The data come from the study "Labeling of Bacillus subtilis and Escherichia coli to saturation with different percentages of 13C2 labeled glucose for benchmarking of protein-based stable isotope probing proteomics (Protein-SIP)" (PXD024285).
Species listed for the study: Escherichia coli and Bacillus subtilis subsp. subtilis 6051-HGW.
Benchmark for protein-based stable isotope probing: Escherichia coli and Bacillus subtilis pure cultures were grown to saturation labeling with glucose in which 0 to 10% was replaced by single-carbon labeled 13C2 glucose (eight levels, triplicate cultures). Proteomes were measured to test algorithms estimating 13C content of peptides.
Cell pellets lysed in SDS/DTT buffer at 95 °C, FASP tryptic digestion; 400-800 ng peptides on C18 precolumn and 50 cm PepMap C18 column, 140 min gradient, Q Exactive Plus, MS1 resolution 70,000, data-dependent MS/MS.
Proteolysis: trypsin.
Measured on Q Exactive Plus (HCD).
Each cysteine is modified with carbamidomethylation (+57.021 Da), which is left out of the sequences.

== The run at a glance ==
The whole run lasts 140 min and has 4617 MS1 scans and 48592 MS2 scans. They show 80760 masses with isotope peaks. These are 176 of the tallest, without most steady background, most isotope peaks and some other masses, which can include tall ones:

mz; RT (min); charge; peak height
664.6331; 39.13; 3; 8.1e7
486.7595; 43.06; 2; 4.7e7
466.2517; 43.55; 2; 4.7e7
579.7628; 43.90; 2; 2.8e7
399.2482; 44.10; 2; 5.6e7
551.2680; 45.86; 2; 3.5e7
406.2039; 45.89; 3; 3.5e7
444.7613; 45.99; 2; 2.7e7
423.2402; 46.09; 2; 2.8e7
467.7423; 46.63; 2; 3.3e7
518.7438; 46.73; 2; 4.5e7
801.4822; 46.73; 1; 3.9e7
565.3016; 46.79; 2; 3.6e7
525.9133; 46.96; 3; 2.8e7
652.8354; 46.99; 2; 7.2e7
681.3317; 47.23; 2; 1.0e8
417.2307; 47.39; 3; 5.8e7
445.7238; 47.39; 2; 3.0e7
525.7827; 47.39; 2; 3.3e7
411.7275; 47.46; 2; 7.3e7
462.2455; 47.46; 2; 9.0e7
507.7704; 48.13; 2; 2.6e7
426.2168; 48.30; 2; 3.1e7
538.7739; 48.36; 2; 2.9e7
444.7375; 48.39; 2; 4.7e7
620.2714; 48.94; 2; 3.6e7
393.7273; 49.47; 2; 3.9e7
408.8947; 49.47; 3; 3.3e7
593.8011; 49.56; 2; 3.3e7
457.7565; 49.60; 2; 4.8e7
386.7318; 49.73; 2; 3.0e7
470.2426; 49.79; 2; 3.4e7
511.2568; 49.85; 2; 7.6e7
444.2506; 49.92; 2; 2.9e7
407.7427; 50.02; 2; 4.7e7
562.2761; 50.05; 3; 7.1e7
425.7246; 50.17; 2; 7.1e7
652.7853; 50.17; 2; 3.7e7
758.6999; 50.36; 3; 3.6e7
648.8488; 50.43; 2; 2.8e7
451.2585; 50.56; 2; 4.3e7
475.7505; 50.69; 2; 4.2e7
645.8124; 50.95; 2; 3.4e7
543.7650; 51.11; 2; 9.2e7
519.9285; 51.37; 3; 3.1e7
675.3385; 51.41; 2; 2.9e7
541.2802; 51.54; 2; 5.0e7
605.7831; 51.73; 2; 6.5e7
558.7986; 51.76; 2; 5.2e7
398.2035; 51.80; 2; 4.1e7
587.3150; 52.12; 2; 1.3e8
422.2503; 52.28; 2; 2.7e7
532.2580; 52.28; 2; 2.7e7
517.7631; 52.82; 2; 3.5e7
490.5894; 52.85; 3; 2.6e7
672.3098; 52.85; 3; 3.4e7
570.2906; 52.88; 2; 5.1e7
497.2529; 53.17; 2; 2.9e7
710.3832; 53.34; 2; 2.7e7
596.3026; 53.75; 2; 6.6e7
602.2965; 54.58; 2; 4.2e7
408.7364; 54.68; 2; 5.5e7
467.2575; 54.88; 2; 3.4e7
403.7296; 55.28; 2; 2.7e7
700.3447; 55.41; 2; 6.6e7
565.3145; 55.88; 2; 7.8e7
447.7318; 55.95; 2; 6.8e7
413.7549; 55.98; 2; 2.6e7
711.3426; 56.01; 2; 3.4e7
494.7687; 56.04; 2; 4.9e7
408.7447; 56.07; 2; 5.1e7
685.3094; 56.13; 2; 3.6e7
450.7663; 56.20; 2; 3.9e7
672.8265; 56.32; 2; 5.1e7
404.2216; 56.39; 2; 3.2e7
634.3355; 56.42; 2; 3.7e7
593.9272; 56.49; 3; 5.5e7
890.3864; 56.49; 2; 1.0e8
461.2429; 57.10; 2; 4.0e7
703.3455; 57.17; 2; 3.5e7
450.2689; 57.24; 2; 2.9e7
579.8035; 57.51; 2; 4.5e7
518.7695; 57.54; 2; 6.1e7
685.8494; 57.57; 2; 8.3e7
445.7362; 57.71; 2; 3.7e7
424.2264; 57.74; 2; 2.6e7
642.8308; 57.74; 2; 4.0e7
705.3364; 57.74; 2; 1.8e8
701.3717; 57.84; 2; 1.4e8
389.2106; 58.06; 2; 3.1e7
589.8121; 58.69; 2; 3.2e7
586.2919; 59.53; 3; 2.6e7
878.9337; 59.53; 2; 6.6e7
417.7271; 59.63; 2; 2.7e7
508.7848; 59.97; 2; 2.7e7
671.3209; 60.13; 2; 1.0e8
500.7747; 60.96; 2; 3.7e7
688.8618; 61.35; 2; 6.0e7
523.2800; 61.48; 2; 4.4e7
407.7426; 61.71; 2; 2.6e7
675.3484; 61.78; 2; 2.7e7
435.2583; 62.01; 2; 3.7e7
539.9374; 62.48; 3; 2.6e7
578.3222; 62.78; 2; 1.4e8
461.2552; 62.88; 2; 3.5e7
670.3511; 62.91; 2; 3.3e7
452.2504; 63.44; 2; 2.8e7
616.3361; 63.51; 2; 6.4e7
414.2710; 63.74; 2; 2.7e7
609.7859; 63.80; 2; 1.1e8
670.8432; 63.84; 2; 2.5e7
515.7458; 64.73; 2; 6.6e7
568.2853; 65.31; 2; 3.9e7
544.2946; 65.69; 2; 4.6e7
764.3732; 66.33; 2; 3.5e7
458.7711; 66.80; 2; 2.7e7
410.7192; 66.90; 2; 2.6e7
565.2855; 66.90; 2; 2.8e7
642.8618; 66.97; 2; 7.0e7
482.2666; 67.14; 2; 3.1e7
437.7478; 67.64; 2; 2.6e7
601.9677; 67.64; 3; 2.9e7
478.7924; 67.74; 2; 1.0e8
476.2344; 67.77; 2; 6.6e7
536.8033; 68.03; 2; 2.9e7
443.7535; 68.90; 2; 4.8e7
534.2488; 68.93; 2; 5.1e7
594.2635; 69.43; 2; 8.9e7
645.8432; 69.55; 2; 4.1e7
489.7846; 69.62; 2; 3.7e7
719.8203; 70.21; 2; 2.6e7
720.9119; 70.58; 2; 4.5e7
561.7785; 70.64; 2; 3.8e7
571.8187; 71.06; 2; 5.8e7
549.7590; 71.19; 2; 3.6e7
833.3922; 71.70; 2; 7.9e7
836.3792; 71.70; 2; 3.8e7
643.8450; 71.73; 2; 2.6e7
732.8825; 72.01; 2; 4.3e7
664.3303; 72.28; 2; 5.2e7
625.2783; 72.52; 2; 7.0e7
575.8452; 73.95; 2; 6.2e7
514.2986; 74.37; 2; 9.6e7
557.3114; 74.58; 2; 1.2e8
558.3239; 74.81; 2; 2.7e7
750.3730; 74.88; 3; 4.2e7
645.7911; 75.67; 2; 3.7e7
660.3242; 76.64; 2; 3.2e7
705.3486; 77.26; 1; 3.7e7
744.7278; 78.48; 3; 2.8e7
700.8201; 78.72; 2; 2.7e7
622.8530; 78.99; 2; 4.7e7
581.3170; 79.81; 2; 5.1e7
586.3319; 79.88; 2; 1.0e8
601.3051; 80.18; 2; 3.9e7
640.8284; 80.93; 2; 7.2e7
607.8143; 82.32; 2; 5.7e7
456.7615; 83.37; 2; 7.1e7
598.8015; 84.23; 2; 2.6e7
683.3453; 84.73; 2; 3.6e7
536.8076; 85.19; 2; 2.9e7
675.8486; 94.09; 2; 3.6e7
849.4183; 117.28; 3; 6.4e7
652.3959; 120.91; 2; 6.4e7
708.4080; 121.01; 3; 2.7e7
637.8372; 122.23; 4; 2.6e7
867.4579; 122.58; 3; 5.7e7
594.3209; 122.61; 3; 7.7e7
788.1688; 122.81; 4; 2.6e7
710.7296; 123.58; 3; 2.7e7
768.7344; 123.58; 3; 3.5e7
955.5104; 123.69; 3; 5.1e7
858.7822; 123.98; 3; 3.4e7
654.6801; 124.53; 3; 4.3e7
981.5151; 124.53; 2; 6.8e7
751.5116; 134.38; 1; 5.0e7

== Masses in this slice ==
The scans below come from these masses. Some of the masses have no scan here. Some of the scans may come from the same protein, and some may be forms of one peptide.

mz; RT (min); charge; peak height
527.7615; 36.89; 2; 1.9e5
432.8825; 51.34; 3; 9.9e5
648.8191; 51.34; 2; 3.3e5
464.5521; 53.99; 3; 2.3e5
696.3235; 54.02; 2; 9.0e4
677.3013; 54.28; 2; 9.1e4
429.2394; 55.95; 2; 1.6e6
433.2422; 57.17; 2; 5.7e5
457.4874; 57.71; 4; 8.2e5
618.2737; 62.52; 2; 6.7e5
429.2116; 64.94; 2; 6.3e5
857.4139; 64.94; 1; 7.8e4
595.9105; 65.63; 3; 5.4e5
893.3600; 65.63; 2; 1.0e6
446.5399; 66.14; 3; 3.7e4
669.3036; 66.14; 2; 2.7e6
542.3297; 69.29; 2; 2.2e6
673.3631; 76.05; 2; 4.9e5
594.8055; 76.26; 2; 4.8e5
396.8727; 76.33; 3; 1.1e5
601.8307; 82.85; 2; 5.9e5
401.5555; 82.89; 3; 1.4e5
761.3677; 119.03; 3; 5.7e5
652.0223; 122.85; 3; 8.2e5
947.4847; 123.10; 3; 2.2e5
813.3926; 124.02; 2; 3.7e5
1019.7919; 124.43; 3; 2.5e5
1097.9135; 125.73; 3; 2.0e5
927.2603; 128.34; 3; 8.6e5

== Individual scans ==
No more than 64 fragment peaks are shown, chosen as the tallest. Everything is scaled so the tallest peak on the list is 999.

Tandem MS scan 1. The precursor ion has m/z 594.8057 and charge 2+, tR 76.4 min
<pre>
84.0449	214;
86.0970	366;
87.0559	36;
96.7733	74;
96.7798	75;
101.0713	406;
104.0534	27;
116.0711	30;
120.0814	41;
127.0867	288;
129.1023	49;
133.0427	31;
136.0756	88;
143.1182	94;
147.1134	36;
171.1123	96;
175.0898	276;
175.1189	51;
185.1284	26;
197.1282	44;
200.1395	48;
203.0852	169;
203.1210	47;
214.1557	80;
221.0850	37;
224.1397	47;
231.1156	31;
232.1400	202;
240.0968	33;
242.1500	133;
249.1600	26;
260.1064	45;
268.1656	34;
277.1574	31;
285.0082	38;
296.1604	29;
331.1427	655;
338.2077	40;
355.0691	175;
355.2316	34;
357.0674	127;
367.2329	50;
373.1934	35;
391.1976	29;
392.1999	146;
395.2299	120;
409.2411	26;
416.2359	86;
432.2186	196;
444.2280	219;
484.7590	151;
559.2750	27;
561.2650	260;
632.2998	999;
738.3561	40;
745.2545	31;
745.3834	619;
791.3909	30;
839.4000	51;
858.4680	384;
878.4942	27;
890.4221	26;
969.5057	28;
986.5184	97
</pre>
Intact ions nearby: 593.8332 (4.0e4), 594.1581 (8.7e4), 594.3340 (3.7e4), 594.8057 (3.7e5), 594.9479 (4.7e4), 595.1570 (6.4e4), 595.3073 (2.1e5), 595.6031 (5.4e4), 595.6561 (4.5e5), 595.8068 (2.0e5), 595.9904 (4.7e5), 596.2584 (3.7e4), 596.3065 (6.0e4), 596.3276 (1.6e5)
Call: AMQLIAEAEGR (prob. 99%)
Source protein: Anthranilate synthase component 1 (trpE, P00895)
What each peak is: E-H2O immonium = 84.0449, L/I immonium = 86.0970, Q immonium = 101.0713, M immonium = 104.0534, a2+ = 175.0898, y1+ = 175.1189, internal IA = 185.1284, b2+ = 203.0852, internal QL-CO = 214.1557, y2+ = 232.1400, internal QL = 242.1500, internal MQ = 260.1064, b3+ = 331.1427, internal QLI = 355.2316, y7++ = 373.1934, a4+ = 416.2359, y4+ = 432.2186, b4+ = 444.2280, y9-H2O++ = 484.7590, y5+ = 561.2650, y6+ = 632.2998, y7+ = 745.3834, y8+ = 858.4680, y9-NH3+ = 969.5057, y9+ = 986.5184

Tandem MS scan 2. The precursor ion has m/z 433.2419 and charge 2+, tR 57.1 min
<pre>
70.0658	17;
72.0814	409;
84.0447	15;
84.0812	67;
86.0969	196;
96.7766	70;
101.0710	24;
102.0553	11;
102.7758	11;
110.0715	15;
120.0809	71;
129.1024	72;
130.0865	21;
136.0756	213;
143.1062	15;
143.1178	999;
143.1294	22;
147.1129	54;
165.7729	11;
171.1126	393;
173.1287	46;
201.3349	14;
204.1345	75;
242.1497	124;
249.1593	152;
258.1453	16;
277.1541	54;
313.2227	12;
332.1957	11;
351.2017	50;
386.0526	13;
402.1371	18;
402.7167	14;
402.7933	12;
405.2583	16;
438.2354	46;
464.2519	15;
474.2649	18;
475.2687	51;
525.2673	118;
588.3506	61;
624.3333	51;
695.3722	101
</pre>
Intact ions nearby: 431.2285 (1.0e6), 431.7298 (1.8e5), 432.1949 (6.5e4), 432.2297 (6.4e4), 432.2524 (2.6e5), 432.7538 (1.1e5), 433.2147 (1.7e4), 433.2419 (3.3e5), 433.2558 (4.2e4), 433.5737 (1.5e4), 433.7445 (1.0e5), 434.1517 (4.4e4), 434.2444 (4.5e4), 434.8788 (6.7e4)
Call: AVAVSSFGK (prob. 99%)
Source protein: Methionine aminotransferase (ybdL, P77806)
What each peak is: V immonium = 72.0814, K-NH3 immonium = 84.0812, F immonium = 120.0809, y1-H2O+ = 129.1024, y1-NH3+ = 130.0865, a2+ = 143.1178, y1+ = 147.1129, b2+ = 171.1126, y2+ = 204.1345, b3+ = 242.1497, internal AVS = 258.1453, y3+ = 351.2017, y4+ = 438.2354, y5+ = 525.2673, y6+ = 624.3333, y7+ = 695.3722

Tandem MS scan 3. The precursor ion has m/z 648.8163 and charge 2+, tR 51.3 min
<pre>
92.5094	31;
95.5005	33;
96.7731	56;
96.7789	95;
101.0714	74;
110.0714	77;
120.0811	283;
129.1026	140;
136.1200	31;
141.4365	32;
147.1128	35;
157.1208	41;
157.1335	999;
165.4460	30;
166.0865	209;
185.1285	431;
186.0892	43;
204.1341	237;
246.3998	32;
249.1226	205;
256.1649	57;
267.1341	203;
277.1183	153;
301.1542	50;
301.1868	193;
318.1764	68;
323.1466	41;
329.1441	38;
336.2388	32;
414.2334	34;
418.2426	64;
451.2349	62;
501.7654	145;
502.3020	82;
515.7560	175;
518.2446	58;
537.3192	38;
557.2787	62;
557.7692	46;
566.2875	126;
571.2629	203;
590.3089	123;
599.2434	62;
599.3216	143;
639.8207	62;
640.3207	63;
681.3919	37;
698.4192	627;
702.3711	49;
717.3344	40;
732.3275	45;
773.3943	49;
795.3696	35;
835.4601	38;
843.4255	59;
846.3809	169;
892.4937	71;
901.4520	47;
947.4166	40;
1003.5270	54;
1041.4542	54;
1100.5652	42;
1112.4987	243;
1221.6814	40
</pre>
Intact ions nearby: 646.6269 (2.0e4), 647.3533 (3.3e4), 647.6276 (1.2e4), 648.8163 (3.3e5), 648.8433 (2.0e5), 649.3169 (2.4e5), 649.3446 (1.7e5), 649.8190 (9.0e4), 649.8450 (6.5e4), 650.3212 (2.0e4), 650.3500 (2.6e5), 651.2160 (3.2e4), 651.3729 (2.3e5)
Call: AIATAHHAQETF (prob. 90%)
Source protein: Anthranilate synthase component 1 (trpE, P00895)
What each peak is: Q immonium = 101.0714, H immonium = 110.0714, F immonium = 120.0811, a2+ = 157.1335, y1+ = 166.0865, b2+ = 185.1285, y2-H2O+ = 249.1226, b3+ = 256.1649, y2+ = 267.1341, internal AQE = 329.1441, b9++ = 451.2349, b10++ = 515.7560, b11-H2O++ = 557.2787, b11-NH3++ = 557.7692, b11++ = 566.2875, p-H2O++ = 639.8207, p-H2O++ M+1 = 640.3207, b7+ = 702.3711, y6+ = 732.3275, b8+ = 773.3943, b9+ = 901.4520, y9+ = 1041.4542, y10+ = 1112.4987

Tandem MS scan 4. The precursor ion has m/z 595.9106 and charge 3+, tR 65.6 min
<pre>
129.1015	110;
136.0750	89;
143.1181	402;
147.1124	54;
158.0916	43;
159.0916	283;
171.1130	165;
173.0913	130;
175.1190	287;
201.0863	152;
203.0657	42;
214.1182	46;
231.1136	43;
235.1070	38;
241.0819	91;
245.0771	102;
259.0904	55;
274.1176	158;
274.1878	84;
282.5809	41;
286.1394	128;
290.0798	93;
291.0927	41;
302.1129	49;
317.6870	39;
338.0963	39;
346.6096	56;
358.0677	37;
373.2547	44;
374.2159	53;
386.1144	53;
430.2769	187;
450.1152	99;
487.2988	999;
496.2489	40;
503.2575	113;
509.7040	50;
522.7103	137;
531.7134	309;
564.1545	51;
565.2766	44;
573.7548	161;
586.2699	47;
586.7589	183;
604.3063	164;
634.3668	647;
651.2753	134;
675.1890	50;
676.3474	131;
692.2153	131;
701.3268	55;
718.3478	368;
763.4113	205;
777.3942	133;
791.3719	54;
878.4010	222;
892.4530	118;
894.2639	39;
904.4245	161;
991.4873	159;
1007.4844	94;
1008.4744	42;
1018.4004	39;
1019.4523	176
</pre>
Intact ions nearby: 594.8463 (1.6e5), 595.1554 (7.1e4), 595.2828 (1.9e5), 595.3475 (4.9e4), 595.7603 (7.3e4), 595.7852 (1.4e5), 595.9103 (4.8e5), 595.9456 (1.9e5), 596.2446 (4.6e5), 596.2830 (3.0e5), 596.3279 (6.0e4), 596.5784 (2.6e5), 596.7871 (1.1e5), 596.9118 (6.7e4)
Call: CECNQSDEEFGGVVR (prob. 99%)
Source protein: Anthranilate synthase component 1 (trpE, P00895)
What each peak is: y1-NH3+ = 158.0916, y1+ = 175.1190, internal GGV = 214.1182, y2+ = 274.1878, b2+ = 290.0798, y6++ = 317.6870, y3+ = 373.2547, y4+ = 430.2769, b3+ = 450.1152, y5+ = 487.2988, b4+ = 564.1545, y6+ = 634.3668, b5-NH3+ = 675.1890, b5+ = 692.2153, y7+ = 763.4113, y8+ = 892.4530, b7+ = 894.2639, y9+ = 1007.4844

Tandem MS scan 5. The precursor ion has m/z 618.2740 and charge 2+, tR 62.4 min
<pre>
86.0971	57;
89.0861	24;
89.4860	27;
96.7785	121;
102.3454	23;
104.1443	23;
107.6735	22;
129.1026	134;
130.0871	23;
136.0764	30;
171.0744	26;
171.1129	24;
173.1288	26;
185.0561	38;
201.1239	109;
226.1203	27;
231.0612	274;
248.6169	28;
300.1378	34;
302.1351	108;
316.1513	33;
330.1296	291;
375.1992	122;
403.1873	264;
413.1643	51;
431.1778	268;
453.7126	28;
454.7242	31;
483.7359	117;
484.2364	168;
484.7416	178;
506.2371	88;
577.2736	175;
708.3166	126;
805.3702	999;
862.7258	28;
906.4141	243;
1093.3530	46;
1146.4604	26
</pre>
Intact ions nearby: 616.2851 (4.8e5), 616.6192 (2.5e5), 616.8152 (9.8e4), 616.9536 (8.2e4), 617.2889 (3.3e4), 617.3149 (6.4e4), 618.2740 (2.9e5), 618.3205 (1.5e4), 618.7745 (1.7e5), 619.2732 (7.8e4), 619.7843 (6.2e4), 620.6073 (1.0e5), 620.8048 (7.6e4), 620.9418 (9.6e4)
Call: DDVTPMAMGGNK (prob. 99%)
Source protein: D-cysteine desulfhydrase (dcyD, Q8XBC7)
What each peak is: y1-H2O+ = 129.1026, y1-NH3+ = 130.0871, internal VT-CO = 173.1288, internal VT = 201.1239, b2+ = 231.0612, internal PMA = 300.1378, a3+ = 302.1351, internal DVT = 316.1513, b3+ = 330.1296, y4+ = 375.1992, y8++ = 403.1873, b4-H2O+ = 413.1643, b4+ = 431.1778, y9++ = 453.7126, y5+ = 506.2371, y6+ = 577.2736, y7+ = 708.3166, y8+ = 805.3702, y9+ = 906.4141

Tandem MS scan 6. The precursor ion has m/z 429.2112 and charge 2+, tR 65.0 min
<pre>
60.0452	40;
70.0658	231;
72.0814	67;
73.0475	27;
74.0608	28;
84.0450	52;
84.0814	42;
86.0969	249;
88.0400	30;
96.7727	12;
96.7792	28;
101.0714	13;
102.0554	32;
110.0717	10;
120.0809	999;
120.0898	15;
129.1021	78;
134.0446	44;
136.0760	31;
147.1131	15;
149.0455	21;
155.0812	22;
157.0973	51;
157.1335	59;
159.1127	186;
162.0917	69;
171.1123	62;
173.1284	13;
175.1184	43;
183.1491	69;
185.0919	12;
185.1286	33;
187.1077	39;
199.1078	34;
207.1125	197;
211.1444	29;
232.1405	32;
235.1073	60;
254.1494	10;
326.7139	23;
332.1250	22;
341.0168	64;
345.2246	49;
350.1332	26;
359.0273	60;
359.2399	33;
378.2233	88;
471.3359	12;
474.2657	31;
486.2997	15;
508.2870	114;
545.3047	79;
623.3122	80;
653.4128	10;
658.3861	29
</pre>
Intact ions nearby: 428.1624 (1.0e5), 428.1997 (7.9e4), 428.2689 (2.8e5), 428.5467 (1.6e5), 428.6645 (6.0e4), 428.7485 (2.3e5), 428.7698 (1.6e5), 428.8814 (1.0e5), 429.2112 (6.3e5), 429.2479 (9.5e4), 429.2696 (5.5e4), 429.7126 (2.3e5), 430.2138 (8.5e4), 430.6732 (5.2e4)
Call: FSDYLGR (prob. 98%)
Source protein: D-cysteine desulfhydrase (dcyD, Q8XBC7)
What each peak is: S immonium = 60.0452, L/I immonium = 86.0969, D immonium = 88.0400, F immonium = 120.0809, Y immonium = 136.0760, internal LG = 171.1123, y1+ = 175.1184, a2+ = 207.1125, y2+ = 232.1405, b2+ = 235.1073, b3-H2O+ = 332.1250, y3+ = 345.2246, b3+ = 350.1332, y4+ = 508.2870, y5+ = 623.3122
Probable second peptide in the scan: TPIADLAR (2+), giving b2+ = 199.1078, y3+ = 359.2399, y4+ = 474.2657, y5+ = 545.3047, y6+ = 658.3861

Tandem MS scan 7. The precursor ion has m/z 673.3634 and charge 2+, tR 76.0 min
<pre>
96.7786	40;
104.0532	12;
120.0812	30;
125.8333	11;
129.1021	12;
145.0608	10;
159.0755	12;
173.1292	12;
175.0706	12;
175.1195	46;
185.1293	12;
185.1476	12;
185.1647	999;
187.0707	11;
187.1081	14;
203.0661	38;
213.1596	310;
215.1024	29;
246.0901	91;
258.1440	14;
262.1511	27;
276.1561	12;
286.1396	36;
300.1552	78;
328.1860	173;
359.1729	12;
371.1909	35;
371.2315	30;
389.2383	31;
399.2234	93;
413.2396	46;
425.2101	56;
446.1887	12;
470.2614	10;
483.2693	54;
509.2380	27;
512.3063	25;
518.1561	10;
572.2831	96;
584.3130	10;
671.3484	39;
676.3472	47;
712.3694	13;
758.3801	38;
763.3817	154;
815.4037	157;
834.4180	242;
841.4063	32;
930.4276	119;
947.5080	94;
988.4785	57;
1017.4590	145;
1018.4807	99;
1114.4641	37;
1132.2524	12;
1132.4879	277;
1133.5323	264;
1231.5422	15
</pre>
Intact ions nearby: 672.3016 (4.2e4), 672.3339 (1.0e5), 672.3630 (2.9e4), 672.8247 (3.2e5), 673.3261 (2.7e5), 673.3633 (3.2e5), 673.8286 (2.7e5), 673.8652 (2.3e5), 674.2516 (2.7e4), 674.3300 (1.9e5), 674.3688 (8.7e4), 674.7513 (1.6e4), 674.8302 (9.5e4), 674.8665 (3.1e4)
Call: LVDALASSAEIEK (prob. 99%)
Source protein: Protease 4 (sppA, P08395)
What each peak is: y1-H2O+ = 129.1021, internal AS = 159.0755, internal SS = 175.0706, internal AL = 185.1293, a2+ = 185.1647, internal DA = 187.0707, internal VD-CO = 187.1081, b2+ = 213.1596, internal VD = 215.1024, y2-H2O+ = 258.1440, y2+ = 276.1561, internal VDA = 286.1396, internal DAL = 300.1552, b3+ = 328.1860, internal DALA = 371.1909, y3-H2O+ = 371.2315, y3+ = 389.2383, b4+ = 399.2234, b5+ = 512.3063, y6+ = 676.3472, y7+ = 763.3817, y8+ = 834.4180, y9+ = 947.5080
Probable second peptide in the scan: MNIFEQTPPNR (2+), giving y1+ = 175.1195, b2+ = 246.0901, b3+ = 359.1729, y4+ = 483.2693, y5+ = 584.3130, y6+ = 712.3694, y8+ = 988.4785

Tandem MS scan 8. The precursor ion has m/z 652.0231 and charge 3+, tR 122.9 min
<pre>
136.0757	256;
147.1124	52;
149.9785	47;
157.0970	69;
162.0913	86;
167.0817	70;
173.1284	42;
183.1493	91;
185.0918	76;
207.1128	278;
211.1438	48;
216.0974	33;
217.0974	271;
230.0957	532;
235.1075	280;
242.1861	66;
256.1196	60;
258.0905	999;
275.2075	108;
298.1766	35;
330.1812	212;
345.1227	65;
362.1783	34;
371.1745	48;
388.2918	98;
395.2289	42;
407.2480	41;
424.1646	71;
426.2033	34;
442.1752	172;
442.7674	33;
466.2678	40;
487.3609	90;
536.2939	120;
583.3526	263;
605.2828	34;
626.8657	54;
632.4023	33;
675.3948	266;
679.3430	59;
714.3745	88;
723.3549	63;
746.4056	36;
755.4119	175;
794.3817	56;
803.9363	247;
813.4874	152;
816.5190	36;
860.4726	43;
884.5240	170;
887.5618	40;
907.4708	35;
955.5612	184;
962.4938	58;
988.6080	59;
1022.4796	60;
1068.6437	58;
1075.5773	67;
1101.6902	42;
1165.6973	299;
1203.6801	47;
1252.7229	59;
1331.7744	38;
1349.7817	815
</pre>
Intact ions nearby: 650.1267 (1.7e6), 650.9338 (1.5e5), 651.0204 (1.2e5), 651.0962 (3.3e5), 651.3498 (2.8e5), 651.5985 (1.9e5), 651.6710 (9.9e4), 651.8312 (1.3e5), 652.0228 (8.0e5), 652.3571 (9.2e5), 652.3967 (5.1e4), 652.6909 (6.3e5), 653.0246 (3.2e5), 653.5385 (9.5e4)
Call: FSLPCPSPLAAYYVLKK (prob. 99%)
Source protein: Anthranilate synthase component 1 (trpE, P00895)
What each peak is: Y immonium = 136.0757, y1+ = 147.1124, internal PS-CO = 157.0970, internal PS-H2O = 167.0817, internal LP-CO = 183.1493, internal PS = 185.0918, a2+ = 207.1128, internal LP = 211.1438, b2-H2O+ = 217.0974, internal PC-CO = 230.0957, b2+ = 235.1075, internal LK = 242.1861, internal PC = 258.0905, y2+ = 275.2075, internal SLP = 298.1766, b3-H2O+ = 330.1812, internal CPS = 345.1227, internal LPC = 371.1745, y3+ = 388.2918, internal PSPL = 395.2289, y6++ = 407.2480, internal YYV = 426.2033, internal PCPS = 442.1752, y7++ = 442.7674, internal PSPLA = 466.2678, y4+ = 487.3609, y14+++ = 536.2939, y10++ = 583.3526, y11++ = 626.8657, y12++ = 675.3948, internal PLAAYY = 679.3430, y13-H2O++ = 746.4056, y13++ = 755.4119, y14++ = 803.9363, y6+ = 813.4874, y15++ = 860.4726, y7+ = 884.5240, y8+ = 955.5612, y9+ = 1068.6437, y10+ = 1165.6973, y11+ = 1252.7229, y12-H2O+ = 1331.7744, y12+ = 1349.7817

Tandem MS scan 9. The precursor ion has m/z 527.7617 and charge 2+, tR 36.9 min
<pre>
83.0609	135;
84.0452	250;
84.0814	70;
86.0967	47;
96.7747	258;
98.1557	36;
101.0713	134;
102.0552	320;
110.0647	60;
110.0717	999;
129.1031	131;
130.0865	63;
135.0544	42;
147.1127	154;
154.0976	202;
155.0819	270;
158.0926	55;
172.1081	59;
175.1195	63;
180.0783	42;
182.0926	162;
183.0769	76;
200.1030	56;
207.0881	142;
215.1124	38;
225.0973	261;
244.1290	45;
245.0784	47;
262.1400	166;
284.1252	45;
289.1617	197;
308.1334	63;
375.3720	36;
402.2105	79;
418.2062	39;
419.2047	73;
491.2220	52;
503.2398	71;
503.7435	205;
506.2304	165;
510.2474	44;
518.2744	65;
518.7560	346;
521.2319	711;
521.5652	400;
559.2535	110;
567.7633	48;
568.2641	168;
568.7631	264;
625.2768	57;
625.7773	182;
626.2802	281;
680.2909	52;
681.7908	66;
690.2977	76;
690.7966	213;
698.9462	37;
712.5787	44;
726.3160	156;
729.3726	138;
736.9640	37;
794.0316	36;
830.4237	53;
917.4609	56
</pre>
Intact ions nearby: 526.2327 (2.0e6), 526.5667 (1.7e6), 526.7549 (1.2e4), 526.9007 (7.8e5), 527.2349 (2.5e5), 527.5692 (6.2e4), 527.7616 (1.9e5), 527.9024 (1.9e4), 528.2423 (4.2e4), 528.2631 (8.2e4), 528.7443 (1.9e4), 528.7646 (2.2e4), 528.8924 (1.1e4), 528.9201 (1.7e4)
Call: HSTPEQIDK (prob. 99%)
Source protein: Protease 4 (sppA, P08395)
What each peak is: E-H2O immonium = 84.0452, K-NH3 immonium = 84.0814, L/I immonium = 86.0967, Q immonium = 101.0713, E immonium = 102.0552, H immonium = 110.0717, y1-H2O+ = 129.1031, y1-NH3+ = 130.0865, y1+ = 147.1127, b2-H2O+ = 207.0881, b2+ = 225.0973, y2-H2O+ = 244.1290, y2+ = 262.1400, b3-H2O+ = 308.1334, p-H2O++ = 518.7560, b6+ = 680.2909, y6+ = 729.3726, y7+ = 830.4237, y8+ = 917.4609

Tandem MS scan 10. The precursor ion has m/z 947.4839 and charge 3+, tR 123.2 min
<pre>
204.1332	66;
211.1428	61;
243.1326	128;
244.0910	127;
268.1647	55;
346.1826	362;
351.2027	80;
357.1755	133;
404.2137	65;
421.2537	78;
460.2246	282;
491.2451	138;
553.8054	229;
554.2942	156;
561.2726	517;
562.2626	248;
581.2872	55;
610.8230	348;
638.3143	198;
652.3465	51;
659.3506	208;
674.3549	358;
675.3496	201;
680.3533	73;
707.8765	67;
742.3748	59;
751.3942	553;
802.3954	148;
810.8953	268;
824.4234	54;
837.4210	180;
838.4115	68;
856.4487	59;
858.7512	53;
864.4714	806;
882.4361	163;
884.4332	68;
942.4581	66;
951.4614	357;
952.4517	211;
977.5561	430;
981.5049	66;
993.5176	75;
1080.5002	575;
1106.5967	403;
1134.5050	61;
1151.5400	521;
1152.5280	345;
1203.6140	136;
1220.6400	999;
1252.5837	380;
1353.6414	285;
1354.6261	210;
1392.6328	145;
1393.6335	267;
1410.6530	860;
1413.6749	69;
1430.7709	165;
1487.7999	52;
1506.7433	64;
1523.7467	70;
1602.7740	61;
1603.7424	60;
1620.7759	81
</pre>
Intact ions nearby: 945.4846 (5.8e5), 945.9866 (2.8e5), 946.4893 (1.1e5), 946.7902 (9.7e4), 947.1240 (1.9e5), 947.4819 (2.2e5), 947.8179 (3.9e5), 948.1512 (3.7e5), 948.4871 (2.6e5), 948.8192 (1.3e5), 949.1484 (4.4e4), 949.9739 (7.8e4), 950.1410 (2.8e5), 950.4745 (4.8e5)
Call: LGLHCVALLENPIGTTAENYLTNGNR (prob. 99%)
Source protein: D-cysteine desulfhydrase (dcyD, Q8XBC7)
What each peak is: internal PI = 211.1428, internal LE = 243.1326, internal EN = 244.0910, internal PIG = 268.1647, y3+ = 346.1826, internal LEN = 357.1755, b4+ = 421.2537, y4+ = 460.2246, b10++ = 553.8054, y5+ = 561.2726, b5+ = 581.2872, b11++ = 610.8230, b12++ = 659.3506, y6+ = 674.3549, b6+ = 680.3533, b7+ = 751.3942, y15-NH3++ = 802.3954, y15++ = 810.8953, y7+ = 837.4210, b8+ = 864.4714, y8+ = 951.4614, b9+ = 977.5561, b19-H2O++ = 993.5176, y9+ = 1080.5002, b10+ = 1106.5967, y10-NH3+ = 1134.5050, y10+ = 1151.5400, b11-NH3+ = 1203.6140, b11+ = 1220.6400, y11+ = 1252.5837, y12+ = 1353.6414, y13-H2O+ = 1392.6328, y13-NH3+ = 1393.6335, y13+ = 1410.6530, b13+ = 1430.7709, b14+ = 1487.7999, y14+ = 1523.7467, y15-H2O+ = 1602.7740, y15+ = 1620.7759

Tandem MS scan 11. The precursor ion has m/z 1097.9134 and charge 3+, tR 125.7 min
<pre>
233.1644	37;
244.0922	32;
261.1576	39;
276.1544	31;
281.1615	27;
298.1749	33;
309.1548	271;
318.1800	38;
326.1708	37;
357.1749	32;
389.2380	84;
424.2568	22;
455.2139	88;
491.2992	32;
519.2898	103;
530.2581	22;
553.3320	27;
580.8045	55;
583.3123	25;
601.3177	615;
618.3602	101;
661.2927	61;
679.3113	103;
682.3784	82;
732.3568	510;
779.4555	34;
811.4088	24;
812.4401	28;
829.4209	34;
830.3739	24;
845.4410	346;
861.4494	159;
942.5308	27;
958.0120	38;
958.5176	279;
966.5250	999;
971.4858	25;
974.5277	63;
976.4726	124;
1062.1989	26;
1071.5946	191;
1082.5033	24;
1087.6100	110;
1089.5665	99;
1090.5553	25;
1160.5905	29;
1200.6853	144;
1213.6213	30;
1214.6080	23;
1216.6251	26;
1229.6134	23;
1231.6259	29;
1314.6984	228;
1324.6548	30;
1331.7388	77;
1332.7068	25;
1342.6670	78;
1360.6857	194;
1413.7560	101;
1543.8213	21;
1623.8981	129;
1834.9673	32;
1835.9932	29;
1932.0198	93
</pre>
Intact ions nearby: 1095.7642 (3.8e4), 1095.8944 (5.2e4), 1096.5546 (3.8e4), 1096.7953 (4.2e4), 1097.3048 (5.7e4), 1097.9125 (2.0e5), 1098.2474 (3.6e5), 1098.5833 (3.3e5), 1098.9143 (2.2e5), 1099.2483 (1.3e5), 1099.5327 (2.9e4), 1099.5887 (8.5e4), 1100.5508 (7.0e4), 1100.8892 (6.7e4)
Call: FIGMTEPSIIAAEPPNPLVNELIIMPDIEK (prob. 99%)
Source protein: Pyrimidine/purine nucleotide 5'-monophosphate nucleosidase (ppnN, P0ADS0)
What each peak is: a2+ = 233.1644, internal NE = 244.0922, b2+ = 261.1576, y2+ = 276.1544, internal PSI = 298.1749, internal PPN = 309.1548, b3+ = 318.1800, internal PDI = 326.1708, internal NEL = 357.1749, y3+ = 389.2380, internal NPLV = 424.2568, internal PDIE = 455.2139, internal PPNPL = 519.2898, internal PSIIAA = 553.3320, y5-H2O+ = 583.3123, y5+ = 601.3177, internal PPNPLV = 618.3602, b6-H2O+ = 661.2927, b6+ = 679.3113, y6+ = 732.3568, y14++ = 812.4401, y7+ = 845.4410, y17-NH3++ = 958.0120, y8+ = 958.5176, y17++ = 966.5250, b9+ = 976.4726, y9+ = 1071.5946, b10+ = 1089.5665, b11+ = 1160.5905, b12-H2O+ = 1213.6213, b12+ = 1231.6259, y11+ = 1314.6984, b13-H2O+ = 1342.6670, b13+ = 1360.6857, y12+ = 1413.7560, y14+ = 1623.8981, y16+ = 1834.9673, y17+ = 1932.0198

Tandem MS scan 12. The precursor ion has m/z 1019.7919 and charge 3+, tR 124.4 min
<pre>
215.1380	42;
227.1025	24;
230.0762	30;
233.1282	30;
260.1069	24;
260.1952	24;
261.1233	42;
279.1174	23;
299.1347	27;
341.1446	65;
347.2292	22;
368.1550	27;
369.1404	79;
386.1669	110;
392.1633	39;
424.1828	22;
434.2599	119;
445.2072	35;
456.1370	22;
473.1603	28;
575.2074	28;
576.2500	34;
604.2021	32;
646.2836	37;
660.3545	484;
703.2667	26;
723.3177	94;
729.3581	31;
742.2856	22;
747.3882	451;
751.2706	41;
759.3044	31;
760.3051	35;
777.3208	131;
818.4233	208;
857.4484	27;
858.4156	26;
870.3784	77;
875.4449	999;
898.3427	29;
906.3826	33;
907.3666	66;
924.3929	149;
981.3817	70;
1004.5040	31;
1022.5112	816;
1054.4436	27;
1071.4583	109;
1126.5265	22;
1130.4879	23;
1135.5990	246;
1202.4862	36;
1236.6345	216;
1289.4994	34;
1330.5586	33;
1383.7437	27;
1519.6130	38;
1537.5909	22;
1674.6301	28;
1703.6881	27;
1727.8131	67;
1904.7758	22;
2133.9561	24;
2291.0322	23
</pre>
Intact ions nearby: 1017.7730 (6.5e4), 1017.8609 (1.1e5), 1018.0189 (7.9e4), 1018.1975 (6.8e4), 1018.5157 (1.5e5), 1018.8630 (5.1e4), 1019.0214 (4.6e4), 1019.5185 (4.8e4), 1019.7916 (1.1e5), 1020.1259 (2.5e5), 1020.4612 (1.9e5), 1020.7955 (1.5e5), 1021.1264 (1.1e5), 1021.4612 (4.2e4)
Call: SNPSPYMFFMQDNDFTLFGASPESSLK (prob. 99%)
Source protein: Anthranilate synthase component 1 (trpE, P00895)
What each peak is: internal TL = 215.1380, internal PE = 227.1025, internal DN = 230.0762, internal PY-CO = 233.1282, internal MQ = 260.1069, y2+ = 260.1952, internal PY = 261.1233, internal MF = 279.1174, b3+ = 299.1347, y3+ = 347.2292, b4-H2O+ = 368.1550, b4-NH3+ = 369.1404, b4+ = 386.1669, internal PYM = 392.1633, y4+ = 434.2599, internal PSPY = 445.2072, internal QDND = 473.1603, internal PSPYM = 576.2500, b6+ = 646.2836, y6+ = 660.3545, internal PSPYMF = 723.3177, y7+ = 747.3882, b7-H2O+ = 759.3044, b7-NH3+ = 760.3051, b7+ = 777.3208, y8+ = 818.4233, y9-NH3+ = 858.4156, y9+ = 875.4449, b8-H2O+ = 906.3826, b8-NH3+ = 907.3666, b8+ = 924.3929, y10-H2O+ = 1004.5040, y10+ = 1022.5112, b9-NH3+ = 1054.4436, b9+ = 1071.4583, y11+ = 1135.5990, b10+ = 1202.4862, y12+ = 1236.6345, b11+ = 1330.5586, y16+ = 1727.8131, b16-H2O+ = 1904.7758, y19+ = 2133.9561

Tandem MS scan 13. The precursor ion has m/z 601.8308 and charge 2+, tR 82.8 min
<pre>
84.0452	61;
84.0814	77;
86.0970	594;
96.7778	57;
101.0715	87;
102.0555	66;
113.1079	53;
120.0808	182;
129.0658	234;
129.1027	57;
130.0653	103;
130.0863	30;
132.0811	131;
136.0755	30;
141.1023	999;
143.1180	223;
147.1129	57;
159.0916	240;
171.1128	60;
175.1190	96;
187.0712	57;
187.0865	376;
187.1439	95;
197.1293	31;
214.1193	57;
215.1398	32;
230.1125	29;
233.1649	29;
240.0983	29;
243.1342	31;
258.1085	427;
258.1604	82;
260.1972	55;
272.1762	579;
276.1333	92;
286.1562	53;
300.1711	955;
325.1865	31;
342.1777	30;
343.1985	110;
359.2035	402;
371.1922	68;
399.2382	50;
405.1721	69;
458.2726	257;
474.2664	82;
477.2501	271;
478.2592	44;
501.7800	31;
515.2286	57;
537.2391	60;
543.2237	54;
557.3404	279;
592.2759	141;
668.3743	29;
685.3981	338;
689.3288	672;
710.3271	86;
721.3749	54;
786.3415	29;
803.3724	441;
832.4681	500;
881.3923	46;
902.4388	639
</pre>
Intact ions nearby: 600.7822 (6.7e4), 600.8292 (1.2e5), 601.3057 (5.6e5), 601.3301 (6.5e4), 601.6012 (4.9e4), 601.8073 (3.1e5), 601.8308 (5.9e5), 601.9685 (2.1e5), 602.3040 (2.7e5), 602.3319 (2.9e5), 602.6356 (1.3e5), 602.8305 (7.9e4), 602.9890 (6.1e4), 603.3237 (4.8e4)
Call: AGEIFQVVPSR (prob. 99%)
Source protein: Anthranilate synthase component 1 (trpE, P00895)
What each peak is: E-H2O immonium = 84.0452, L/I immonium = 86.0970, a2+ = 101.0715, E immonium = 102.0555, F immonium = 120.0808, b2+ = 129.0658, y1+ = 175.1190, a3+ = 230.1125, b3-H2O+ = 240.0983, b3+ = 258.1085, y3-NH3+ = 342.1777, a4+ = 343.1985, y3+ = 359.2035, b4+ = 371.1922, y4+ = 458.2726, y5+ = 557.3404, y6-NH3+ = 668.3743, y6+ = 685.3981, y7+ = 832.4681
Probable second peptide in the scan: LWVNPDCGLK (2+), giving y1+ = 147.1129, y2+ = 260.1972, b2+ = 300.1711, b3+ = 399.2382, y4+ = 477.2501, y5+ = 592.2759, y6+ = 689.3288, y7+ = 803.3724, y8+ = 902.4388

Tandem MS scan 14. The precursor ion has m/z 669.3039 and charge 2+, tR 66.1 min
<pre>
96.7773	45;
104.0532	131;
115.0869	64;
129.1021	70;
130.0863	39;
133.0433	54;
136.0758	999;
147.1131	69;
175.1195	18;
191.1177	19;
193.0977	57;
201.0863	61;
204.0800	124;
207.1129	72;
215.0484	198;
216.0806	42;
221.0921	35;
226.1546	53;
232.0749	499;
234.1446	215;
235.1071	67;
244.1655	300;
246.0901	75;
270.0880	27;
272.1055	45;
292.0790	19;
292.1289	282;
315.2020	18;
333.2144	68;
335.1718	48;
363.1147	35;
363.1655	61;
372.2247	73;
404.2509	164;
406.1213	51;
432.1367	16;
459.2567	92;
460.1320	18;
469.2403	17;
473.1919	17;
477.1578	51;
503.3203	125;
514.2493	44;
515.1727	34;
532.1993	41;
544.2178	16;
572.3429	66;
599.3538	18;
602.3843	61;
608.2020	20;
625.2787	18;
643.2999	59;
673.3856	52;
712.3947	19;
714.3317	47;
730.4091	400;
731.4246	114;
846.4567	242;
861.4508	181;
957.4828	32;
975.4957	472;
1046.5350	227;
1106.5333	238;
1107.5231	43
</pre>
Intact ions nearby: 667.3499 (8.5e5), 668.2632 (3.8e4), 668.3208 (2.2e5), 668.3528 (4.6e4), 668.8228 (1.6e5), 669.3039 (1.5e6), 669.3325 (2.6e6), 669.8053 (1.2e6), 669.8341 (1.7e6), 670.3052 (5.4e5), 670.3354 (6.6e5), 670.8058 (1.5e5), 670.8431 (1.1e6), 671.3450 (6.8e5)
Call: ACMNMGTLSGAPK (prob. 99%)
Source protein: Anthranilate synthase component 1 (trpE, P00895)
What each peak is: M immonium = 104.0532, y1-H2O+ = 129.1021, y1-NH3+ = 130.0863, C(cam) immonium = 133.0433, y1+ = 147.1131, a2+ = 204.0800, y2-H2O+ = 226.1546, b2+ = 232.0749, y2+ = 244.1655, internal MN = 246.0901, internal CM = 292.0790, y3+ = 315.2020, b3+ = 363.1147, y4+ = 372.2247, internal CMN = 406.1213, y5+ = 459.2567, b4-NH3+ = 460.1320, b4+ = 477.1578, y6+ = 572.3429, b5+ = 608.2020, y12-NH3++ = 625.2787, y7+ = 673.3856, y8-H2O+ = 712.3947, y8+ = 730.4091, y9+ = 861.4508, y10-H2O+ = 957.4828, y10+ = 975.4957, y11+ = 1106.5333
Probable second peptide in the scan: AGYAEDEVVAVSK (2+), giving y2+ = 234.1446, b3+ = 292.1289, y3+ = 333.2144, b4+ = 363.1655, y4+ = 404.2509, y5+ = 503.3203, y6+ = 602.3843, y7+ = 731.4246, y8+ = 846.4567, y10+ = 1046.5350

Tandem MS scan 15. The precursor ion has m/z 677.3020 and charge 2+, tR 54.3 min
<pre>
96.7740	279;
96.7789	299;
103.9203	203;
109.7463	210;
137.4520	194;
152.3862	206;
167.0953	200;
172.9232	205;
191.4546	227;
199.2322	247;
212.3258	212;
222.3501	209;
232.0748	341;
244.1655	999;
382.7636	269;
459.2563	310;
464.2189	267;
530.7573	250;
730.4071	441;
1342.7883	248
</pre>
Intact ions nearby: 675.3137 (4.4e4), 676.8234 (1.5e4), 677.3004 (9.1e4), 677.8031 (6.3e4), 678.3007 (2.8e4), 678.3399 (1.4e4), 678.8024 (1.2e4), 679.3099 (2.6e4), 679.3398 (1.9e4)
Compared with scan 14, this peptide measures about 16.00 Da heavier. The peaks in common include scan 14's b2+, y2+, y5+ and y8+.
Call: ACM[Oxidation]NMGTLSGAPK (prob. 50%); ACMNM[Oxidation]GTLSGAPK (prob. 40%)
These differ only in where the modification sits.
Source protein: Anthranilate synthase component 1 (trpE, P00895)
What each peak is under the best match: b2+ = 232.0748, y2+ = 244.1655, y5+ = 459.2563, y8+ = 730.4071

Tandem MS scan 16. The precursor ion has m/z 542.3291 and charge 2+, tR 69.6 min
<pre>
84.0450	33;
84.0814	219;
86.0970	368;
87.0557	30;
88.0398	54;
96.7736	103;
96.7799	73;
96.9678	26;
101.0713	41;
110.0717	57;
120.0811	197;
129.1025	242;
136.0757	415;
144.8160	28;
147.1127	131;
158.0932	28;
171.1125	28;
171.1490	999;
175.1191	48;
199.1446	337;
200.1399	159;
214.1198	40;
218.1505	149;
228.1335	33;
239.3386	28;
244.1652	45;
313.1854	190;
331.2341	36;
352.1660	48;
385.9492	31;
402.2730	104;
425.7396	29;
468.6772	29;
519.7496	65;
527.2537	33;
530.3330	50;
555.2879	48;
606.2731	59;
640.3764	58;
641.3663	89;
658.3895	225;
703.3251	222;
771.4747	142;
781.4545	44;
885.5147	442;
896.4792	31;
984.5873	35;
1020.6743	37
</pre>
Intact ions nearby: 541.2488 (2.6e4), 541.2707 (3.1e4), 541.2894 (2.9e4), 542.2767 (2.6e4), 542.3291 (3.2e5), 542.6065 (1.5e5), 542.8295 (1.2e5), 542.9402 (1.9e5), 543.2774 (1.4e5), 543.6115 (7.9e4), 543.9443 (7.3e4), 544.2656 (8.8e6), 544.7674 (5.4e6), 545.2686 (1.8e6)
Call: VVNLQQAIAK (prob. 99%)
Source protein: D-cysteine desulfhydrase (dcyD, Q8XBC7)
What each peak is: Q-NH3 immonium = 84.0450, K-NH3 immonium = 84.0814, L/I immonium = 86.0970, N immonium = 87.0557, Q immonium = 101.0713, y1-H2O+ = 129.1025, y1+ = 147.1127, a2+ = 171.1490, b2+ = 199.1446, y2-H2O+ = 200.1399, internal VN = 214.1198, y2+ = 218.1505, internal NL = 228.1335, b3+ = 313.1854, y3+ = 331.2341, y4+ = 402.2730, y5+ = 530.3330, y6-NH3+ = 641.3663, y6+ = 658.3895, y7+ = 771.4747, y8+ = 885.5147, y9+ = 984.5873

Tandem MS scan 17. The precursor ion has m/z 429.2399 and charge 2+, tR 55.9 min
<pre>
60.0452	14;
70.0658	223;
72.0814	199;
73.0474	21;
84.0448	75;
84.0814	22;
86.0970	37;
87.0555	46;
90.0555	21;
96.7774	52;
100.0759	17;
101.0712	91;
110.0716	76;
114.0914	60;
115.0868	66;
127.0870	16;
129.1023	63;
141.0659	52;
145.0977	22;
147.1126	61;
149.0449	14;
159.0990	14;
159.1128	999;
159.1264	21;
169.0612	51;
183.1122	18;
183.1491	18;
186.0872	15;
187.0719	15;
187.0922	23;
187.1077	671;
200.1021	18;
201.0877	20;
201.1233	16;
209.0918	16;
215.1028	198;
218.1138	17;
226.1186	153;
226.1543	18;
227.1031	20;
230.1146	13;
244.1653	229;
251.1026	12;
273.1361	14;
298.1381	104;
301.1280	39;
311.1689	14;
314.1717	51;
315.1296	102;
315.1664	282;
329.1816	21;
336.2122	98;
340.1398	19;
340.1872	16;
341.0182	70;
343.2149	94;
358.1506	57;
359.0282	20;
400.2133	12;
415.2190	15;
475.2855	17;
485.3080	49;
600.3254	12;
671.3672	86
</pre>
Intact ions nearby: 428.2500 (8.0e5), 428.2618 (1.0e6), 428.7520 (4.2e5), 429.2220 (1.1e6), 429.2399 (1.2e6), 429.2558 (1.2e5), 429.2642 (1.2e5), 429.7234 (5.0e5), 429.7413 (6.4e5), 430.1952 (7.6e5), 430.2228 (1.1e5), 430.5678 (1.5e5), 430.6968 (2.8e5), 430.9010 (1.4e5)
Call: SVADQLPK (prob. 99%)
Source protein: D-cysteine desulfhydrase (dcyD, Q8XBC7)
What each peak is: a1+ = 60.0452, P immonium = 70.0658, V immonium = 72.0814, Q-NH3 immonium = 84.0448, K-NH3 immonium = 84.0814, L/I immonium = 86.0970, Q immonium = 101.0712, y1-H2O+ = 129.1023, y1+ = 147.1126, a2+ = 159.1128, internal AD = 187.0719, b2+ = 187.1077, y2-H2O+ = 226.1543, y2+ = 244.1653, internal ADQ = 315.1296, y4+ = 485.3080, y6+ = 671.3672

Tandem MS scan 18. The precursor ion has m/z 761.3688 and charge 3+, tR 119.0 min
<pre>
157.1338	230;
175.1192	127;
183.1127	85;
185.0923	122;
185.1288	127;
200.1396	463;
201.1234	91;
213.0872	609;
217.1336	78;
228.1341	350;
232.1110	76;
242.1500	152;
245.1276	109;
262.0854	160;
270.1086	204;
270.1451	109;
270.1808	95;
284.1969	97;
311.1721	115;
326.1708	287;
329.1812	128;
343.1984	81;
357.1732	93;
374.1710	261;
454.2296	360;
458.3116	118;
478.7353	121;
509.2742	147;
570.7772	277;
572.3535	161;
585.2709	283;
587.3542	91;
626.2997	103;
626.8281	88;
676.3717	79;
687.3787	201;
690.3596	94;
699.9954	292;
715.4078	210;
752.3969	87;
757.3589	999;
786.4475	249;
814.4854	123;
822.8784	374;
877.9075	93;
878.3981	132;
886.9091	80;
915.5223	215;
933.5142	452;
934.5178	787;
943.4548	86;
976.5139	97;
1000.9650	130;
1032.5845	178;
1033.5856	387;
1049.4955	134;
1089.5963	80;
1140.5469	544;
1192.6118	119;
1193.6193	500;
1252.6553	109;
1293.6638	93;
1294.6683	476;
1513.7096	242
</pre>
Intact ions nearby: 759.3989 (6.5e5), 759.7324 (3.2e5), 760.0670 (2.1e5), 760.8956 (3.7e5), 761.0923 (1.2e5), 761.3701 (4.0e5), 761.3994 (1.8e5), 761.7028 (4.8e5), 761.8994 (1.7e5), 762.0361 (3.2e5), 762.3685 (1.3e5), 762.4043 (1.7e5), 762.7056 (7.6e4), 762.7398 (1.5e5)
Call: IAPDLQMPFEPSHENMANLK (prob. 90%)
Source protein: Pyrimidine/purine nucleotide 5'-monophosphate nucleosidase (ppnN, P0ADS0)
What each peak is: a2+ = 157.1338, b2+ = 185.1288, internal PDL = 326.1708, internal PFE = 374.1710, internal PDLQ = 454.2296, y8++ = 478.7353, y10++ = 570.7772, internal PDLQM = 585.2709, y11-H2O++ = 626.2997, y6+ = 690.3596, y18+++ = 699.9954, y13++ = 757.3589, y14++ = 822.8784, y15-H2O++ = 877.9075, y15-NH3++ = 878.3981, y15++ = 886.9091, y16++ = 943.4548, y17++ = 1000.9650, y18++ = 1049.4955, y10+ = 1140.5469, y13+ = 1513.7096
Probable second peptide in the scan: NLTCVFVDNGLLR (2+), giving y1+ = 175.1192, b2+ = 228.1341, b3+ = 329.1812, y4+ = 458.3116, y5+ = 572.3535, y6+ = 687.3787, y7+ = 786.4475, y8+ = 933.5142, y9+ = 1032.5845, y10+ = 1192.6118, y11+ = 1293.6638

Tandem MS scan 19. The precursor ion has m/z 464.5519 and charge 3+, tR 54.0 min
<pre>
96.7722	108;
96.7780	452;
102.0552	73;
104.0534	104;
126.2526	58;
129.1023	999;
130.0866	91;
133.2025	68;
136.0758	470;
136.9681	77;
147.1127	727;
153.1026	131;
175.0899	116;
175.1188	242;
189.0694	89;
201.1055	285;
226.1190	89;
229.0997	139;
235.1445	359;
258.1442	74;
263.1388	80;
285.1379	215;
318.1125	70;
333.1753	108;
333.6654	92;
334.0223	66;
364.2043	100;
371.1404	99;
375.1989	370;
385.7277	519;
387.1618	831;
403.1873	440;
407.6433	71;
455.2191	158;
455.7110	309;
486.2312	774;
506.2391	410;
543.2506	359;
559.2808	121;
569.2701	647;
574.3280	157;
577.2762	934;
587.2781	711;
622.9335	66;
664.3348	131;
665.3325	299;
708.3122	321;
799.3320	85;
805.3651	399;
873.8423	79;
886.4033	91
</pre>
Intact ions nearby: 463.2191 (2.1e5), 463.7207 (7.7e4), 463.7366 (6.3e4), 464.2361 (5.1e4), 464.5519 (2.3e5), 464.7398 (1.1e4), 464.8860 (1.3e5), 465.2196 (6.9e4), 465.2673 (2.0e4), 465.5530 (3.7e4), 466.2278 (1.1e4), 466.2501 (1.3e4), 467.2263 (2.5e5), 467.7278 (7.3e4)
Relative to scan 5, the neutral mass is about 156.10 Da heavier. Recurring here: that scan's y4+, y5+, y6+, y7+, y8+ and y8++. Shifted by that mass: that scan's b2+ to 387.1618 (b3+ here), b3+ to 486.2312 (b4+ here), b4+ to 587.2781 (b5+ here).
Call: RDDVTPMAMGGNK (prob. 99%)
Source protein: D-cysteine desulfhydrase (dcyD, Q8XBC7)
What each peak is: M immonium = 104.0534, y1-H2O+ = 129.1023, y1-NH3+ = 130.0866, y1+ = 147.1127, internal MG = 189.0694, internal PM-CO = 201.1055, internal PM = 229.0997, b5-H2O++ = 285.1379, b6-H2O++ = 333.6654, y4+ = 375.1989, b3+ = 387.1618, y8++ = 403.1873, b4+ = 486.2312, y5+ = 506.2391, a5+ = 559.2808, b5-H2O+ = 569.2701, y6+ = 577.2762, b5+ = 587.2781, y7+ = 708.3122, y8+ = 805.3651, b8+ = 886.4033

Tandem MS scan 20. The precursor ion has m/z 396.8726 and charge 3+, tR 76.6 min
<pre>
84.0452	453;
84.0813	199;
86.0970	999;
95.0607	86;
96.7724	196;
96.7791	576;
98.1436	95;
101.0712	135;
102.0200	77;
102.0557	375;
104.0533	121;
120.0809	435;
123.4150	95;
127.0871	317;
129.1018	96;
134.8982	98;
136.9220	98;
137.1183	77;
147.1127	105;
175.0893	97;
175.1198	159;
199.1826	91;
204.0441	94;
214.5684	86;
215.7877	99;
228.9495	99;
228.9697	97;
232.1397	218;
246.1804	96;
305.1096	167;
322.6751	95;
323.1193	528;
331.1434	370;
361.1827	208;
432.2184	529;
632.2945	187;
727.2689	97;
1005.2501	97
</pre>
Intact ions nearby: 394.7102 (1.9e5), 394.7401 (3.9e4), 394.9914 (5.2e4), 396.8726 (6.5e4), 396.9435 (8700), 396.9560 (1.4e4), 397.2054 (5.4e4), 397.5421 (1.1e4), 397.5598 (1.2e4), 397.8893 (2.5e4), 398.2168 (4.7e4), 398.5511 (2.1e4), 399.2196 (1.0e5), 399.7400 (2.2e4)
The same neutral mass as scan 1, in a different charge state and at about the same time. Shared peaks include that scan's b3+, y1+, y2+, y4+ and y6+.
Call: AMQLIAEAEGR (prob. 99%)
Source protein: Anthranilate synthase component 1 (trpE, P00895)
What each peak is: E-H2O immonium = 84.0452, L/I immonium = 86.0970, Q immonium = 101.0712, E immonium = 102.0557, M immonium = 104.0533, a2+ = 175.0893, y1+ = 175.1198, y2+ = 232.1397, b3+ = 331.1434, y3+ = 361.1827, y4+ = 432.2184, y6+ = 632.2945

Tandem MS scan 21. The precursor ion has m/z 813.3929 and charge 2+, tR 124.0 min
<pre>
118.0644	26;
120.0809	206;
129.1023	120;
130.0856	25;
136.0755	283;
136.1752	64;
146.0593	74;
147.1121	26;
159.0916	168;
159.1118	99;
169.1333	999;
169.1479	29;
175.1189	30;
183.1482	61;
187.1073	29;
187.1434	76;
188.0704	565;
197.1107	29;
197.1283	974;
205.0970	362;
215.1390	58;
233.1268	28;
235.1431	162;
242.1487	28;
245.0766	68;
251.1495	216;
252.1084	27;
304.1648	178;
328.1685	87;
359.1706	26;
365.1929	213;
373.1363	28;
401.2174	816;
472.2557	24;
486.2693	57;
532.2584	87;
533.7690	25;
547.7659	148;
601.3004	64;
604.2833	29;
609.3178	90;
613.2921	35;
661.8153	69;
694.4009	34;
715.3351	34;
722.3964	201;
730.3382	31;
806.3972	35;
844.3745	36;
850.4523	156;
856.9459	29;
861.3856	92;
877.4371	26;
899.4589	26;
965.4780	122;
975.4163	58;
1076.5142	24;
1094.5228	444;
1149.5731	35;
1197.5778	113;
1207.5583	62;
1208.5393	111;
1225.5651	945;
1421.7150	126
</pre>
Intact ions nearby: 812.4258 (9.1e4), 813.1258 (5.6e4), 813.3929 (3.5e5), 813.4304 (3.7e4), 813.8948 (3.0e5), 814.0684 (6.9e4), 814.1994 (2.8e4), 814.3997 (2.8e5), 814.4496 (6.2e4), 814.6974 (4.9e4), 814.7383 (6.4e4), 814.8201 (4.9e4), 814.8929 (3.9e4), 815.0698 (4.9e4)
Call: LHNPFLQDEMPVW (prob. 99%)
Source protein: Hydroxyacylglutathione hydrolase GloC (gloC, P75849)
What each peak is: F immonium = 120.0809, W immonium = 159.0916, internal PV-CO = 169.1333, internal PV = 197.1283, y1+ = 205.0970, internal LQ = 242.1487, internal DE = 245.0766, b2+ = 251.1495, internal HN = 252.1084, y2+ = 304.1648, internal MPV = 328.1685, internal NPF = 359.1706, b3+ = 365.1929, internal QDE = 373.1363, y3+ = 401.2174, internal NPFL = 472.2557, internal PFLQ = 486.2693, y4+ = 532.2584, b9++ = 547.7659, internal PFLQD = 601.3004, b10-H2O++ = 604.2833, b5+ = 609.3178, b10++ = 613.2921, b11++ = 661.8153, a6+ = 694.4009, b6+ = 722.3964, internal PFLQDE = 730.3382, b7+ = 850.4523, b8+ = 965.4780, b9-H2O+ = 1076.5142, b9+ = 1094.5228, a10+ = 1197.5778, b10-H2O+ = 1207.5583, b10-NH3+ = 1208.5393, b10+ = 1225.5651

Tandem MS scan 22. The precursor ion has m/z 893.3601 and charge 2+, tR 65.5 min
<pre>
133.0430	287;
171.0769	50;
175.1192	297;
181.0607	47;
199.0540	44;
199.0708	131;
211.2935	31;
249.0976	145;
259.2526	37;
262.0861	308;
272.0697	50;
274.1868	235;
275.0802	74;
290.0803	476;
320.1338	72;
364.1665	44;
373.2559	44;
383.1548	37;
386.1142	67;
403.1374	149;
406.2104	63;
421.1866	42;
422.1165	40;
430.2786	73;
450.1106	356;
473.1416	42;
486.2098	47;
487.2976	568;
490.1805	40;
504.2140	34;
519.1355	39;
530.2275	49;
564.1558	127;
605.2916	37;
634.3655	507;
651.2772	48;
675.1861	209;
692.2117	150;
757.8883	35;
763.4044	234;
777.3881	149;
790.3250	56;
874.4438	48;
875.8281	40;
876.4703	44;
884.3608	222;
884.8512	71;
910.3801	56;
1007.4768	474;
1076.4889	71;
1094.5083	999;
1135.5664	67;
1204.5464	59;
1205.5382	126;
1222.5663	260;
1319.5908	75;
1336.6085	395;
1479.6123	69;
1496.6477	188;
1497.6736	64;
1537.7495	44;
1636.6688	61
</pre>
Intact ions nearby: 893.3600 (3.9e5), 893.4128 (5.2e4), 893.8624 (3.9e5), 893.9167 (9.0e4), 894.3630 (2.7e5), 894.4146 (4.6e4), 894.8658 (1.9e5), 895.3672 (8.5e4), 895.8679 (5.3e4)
The same neutral mass as scan 4, at another charge and at about the same time. The peaks in common include scan 4's y1+, y2+, y3+, y4+, y5+, y6+, y7+ and y9+.
Call: CECNQSDEEFGGVVR (prob. 99%)
Source protein: Anthranilate synthase component 1 (trpE, P00895)
What each peak is: a1+ = 133.0430, y1+ = 175.1192, a2+ = 262.0861, b2-H2O+ = 272.0697, y2+ = 274.1868, internal CN = 275.0802, b2+ = 290.0803, y3+ = 373.2559, internal CNQ = 403.1374, a3+ = 422.1165, y4+ = 430.2786, b3+ = 450.1106, y5+ = 487.2976, b4+ = 564.1558, y6+ = 634.3655, b5-NH3+ = 675.1861, b5+ = 692.2117, y7+ = 763.4044, y8-H2O+ = 874.4438, p-H2O++ = 884.3608, p-NH3++ = 884.8512, y9+ = 1007.4768, y10-H2O+ = 1076.4889, y10+ = 1094.5083, y11-H2O+ = 1204.5464, y11-NH3+ = 1205.5382, y11+ = 1222.5663, y12-NH3+ = 1319.5908, y12+ = 1336.6085, y13-NH3+ = 1479.6123, y13+ = 1496.6477

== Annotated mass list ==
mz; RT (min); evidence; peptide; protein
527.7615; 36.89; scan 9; HSTPEQIDK; sppA
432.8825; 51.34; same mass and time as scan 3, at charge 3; AIATAHHAQETF; trpE
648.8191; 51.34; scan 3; AIATAHHAQETF; trpE
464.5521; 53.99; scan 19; RDDVTPMAMGGNK; dcyD
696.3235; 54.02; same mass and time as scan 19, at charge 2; RDDVTPMAMGGNK; dcyD
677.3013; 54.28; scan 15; ACM[Oxidation]NMGTLSGAPK (site uncertain); trpE
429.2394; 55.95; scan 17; SVADQLPK; dcyD
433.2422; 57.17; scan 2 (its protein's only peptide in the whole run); AVAVSSFGK; ybdL (rests on one peptide)
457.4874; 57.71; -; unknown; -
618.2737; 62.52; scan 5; DDVTPMAMGGNK; dcyD
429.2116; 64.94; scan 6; FSDYLGR; dcyD
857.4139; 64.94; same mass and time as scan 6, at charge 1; FSDYLGR; dcyD
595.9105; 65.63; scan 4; CECNQSDEEFGGVVR; trpE
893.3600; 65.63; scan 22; CECNQSDEEFGGVVR; trpE
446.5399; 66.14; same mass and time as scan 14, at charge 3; ACMNMGTLSGAPK; trpE
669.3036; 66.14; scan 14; ACMNMGTLSGAPK; trpE
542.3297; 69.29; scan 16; VVNLQQAIAK; dcyD
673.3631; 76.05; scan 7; LVDALASSAEIEK; sppA
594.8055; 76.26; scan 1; AMQLIAEAEGR; trpE
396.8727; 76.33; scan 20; AMQLIAEAEGR; trpE
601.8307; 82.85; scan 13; AGEIFQVVPSR; trpE
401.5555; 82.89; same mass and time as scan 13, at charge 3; AGEIFQVVPSR; trpE
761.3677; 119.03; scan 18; IAPDLQMPFEPSHENMANLK; ppnN
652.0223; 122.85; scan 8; FSLPCPSPLAAYYVLKK; trpE
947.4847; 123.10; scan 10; LGLHCVALLENPIGTTAENYLTNGNR; dcyD
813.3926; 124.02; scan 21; LHNPFLQDEMPVW; gloC
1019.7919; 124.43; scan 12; SNPSPYMFFMQDNDFTLFGASPESSLK; trpE
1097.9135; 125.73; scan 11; FIGMTEPSIIAAEPPNPLVNELIIMPDIEK; ppnN
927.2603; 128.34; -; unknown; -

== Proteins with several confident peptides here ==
- Scans 1, 3, 4, 8, 12, 13, 14, 15, 20 and 22: 7 peptides of Anthranilate synthase component 1 (trpE, P00895). These scans cover residues 236-250, 258-268, 270-313, 419-431, 434-444 and 509-520 of its 520 residues.
- Scans 5, 6, 10, 16, 17 and 19: 6 peptides of D-cysteine desulfhydrase (dcyD, Q8XBC7). These scans cover residues 27-33, 39-51, 91-116 and 223-240 of its 328 residues.
- Scans 7 and 9: 2 peptides of Protease 4 (sppA, P08395). These scans cover residues 281-293 and 497-505 of its 618 residues.
- Scans 11 and 18: 2 peptides of Pyrimidine/purine nucleotide 5'-monophosphate nucleosidase (ppnN, P0ADS0). These scans cover residues 211-240 and 355-374 of its 454 residues.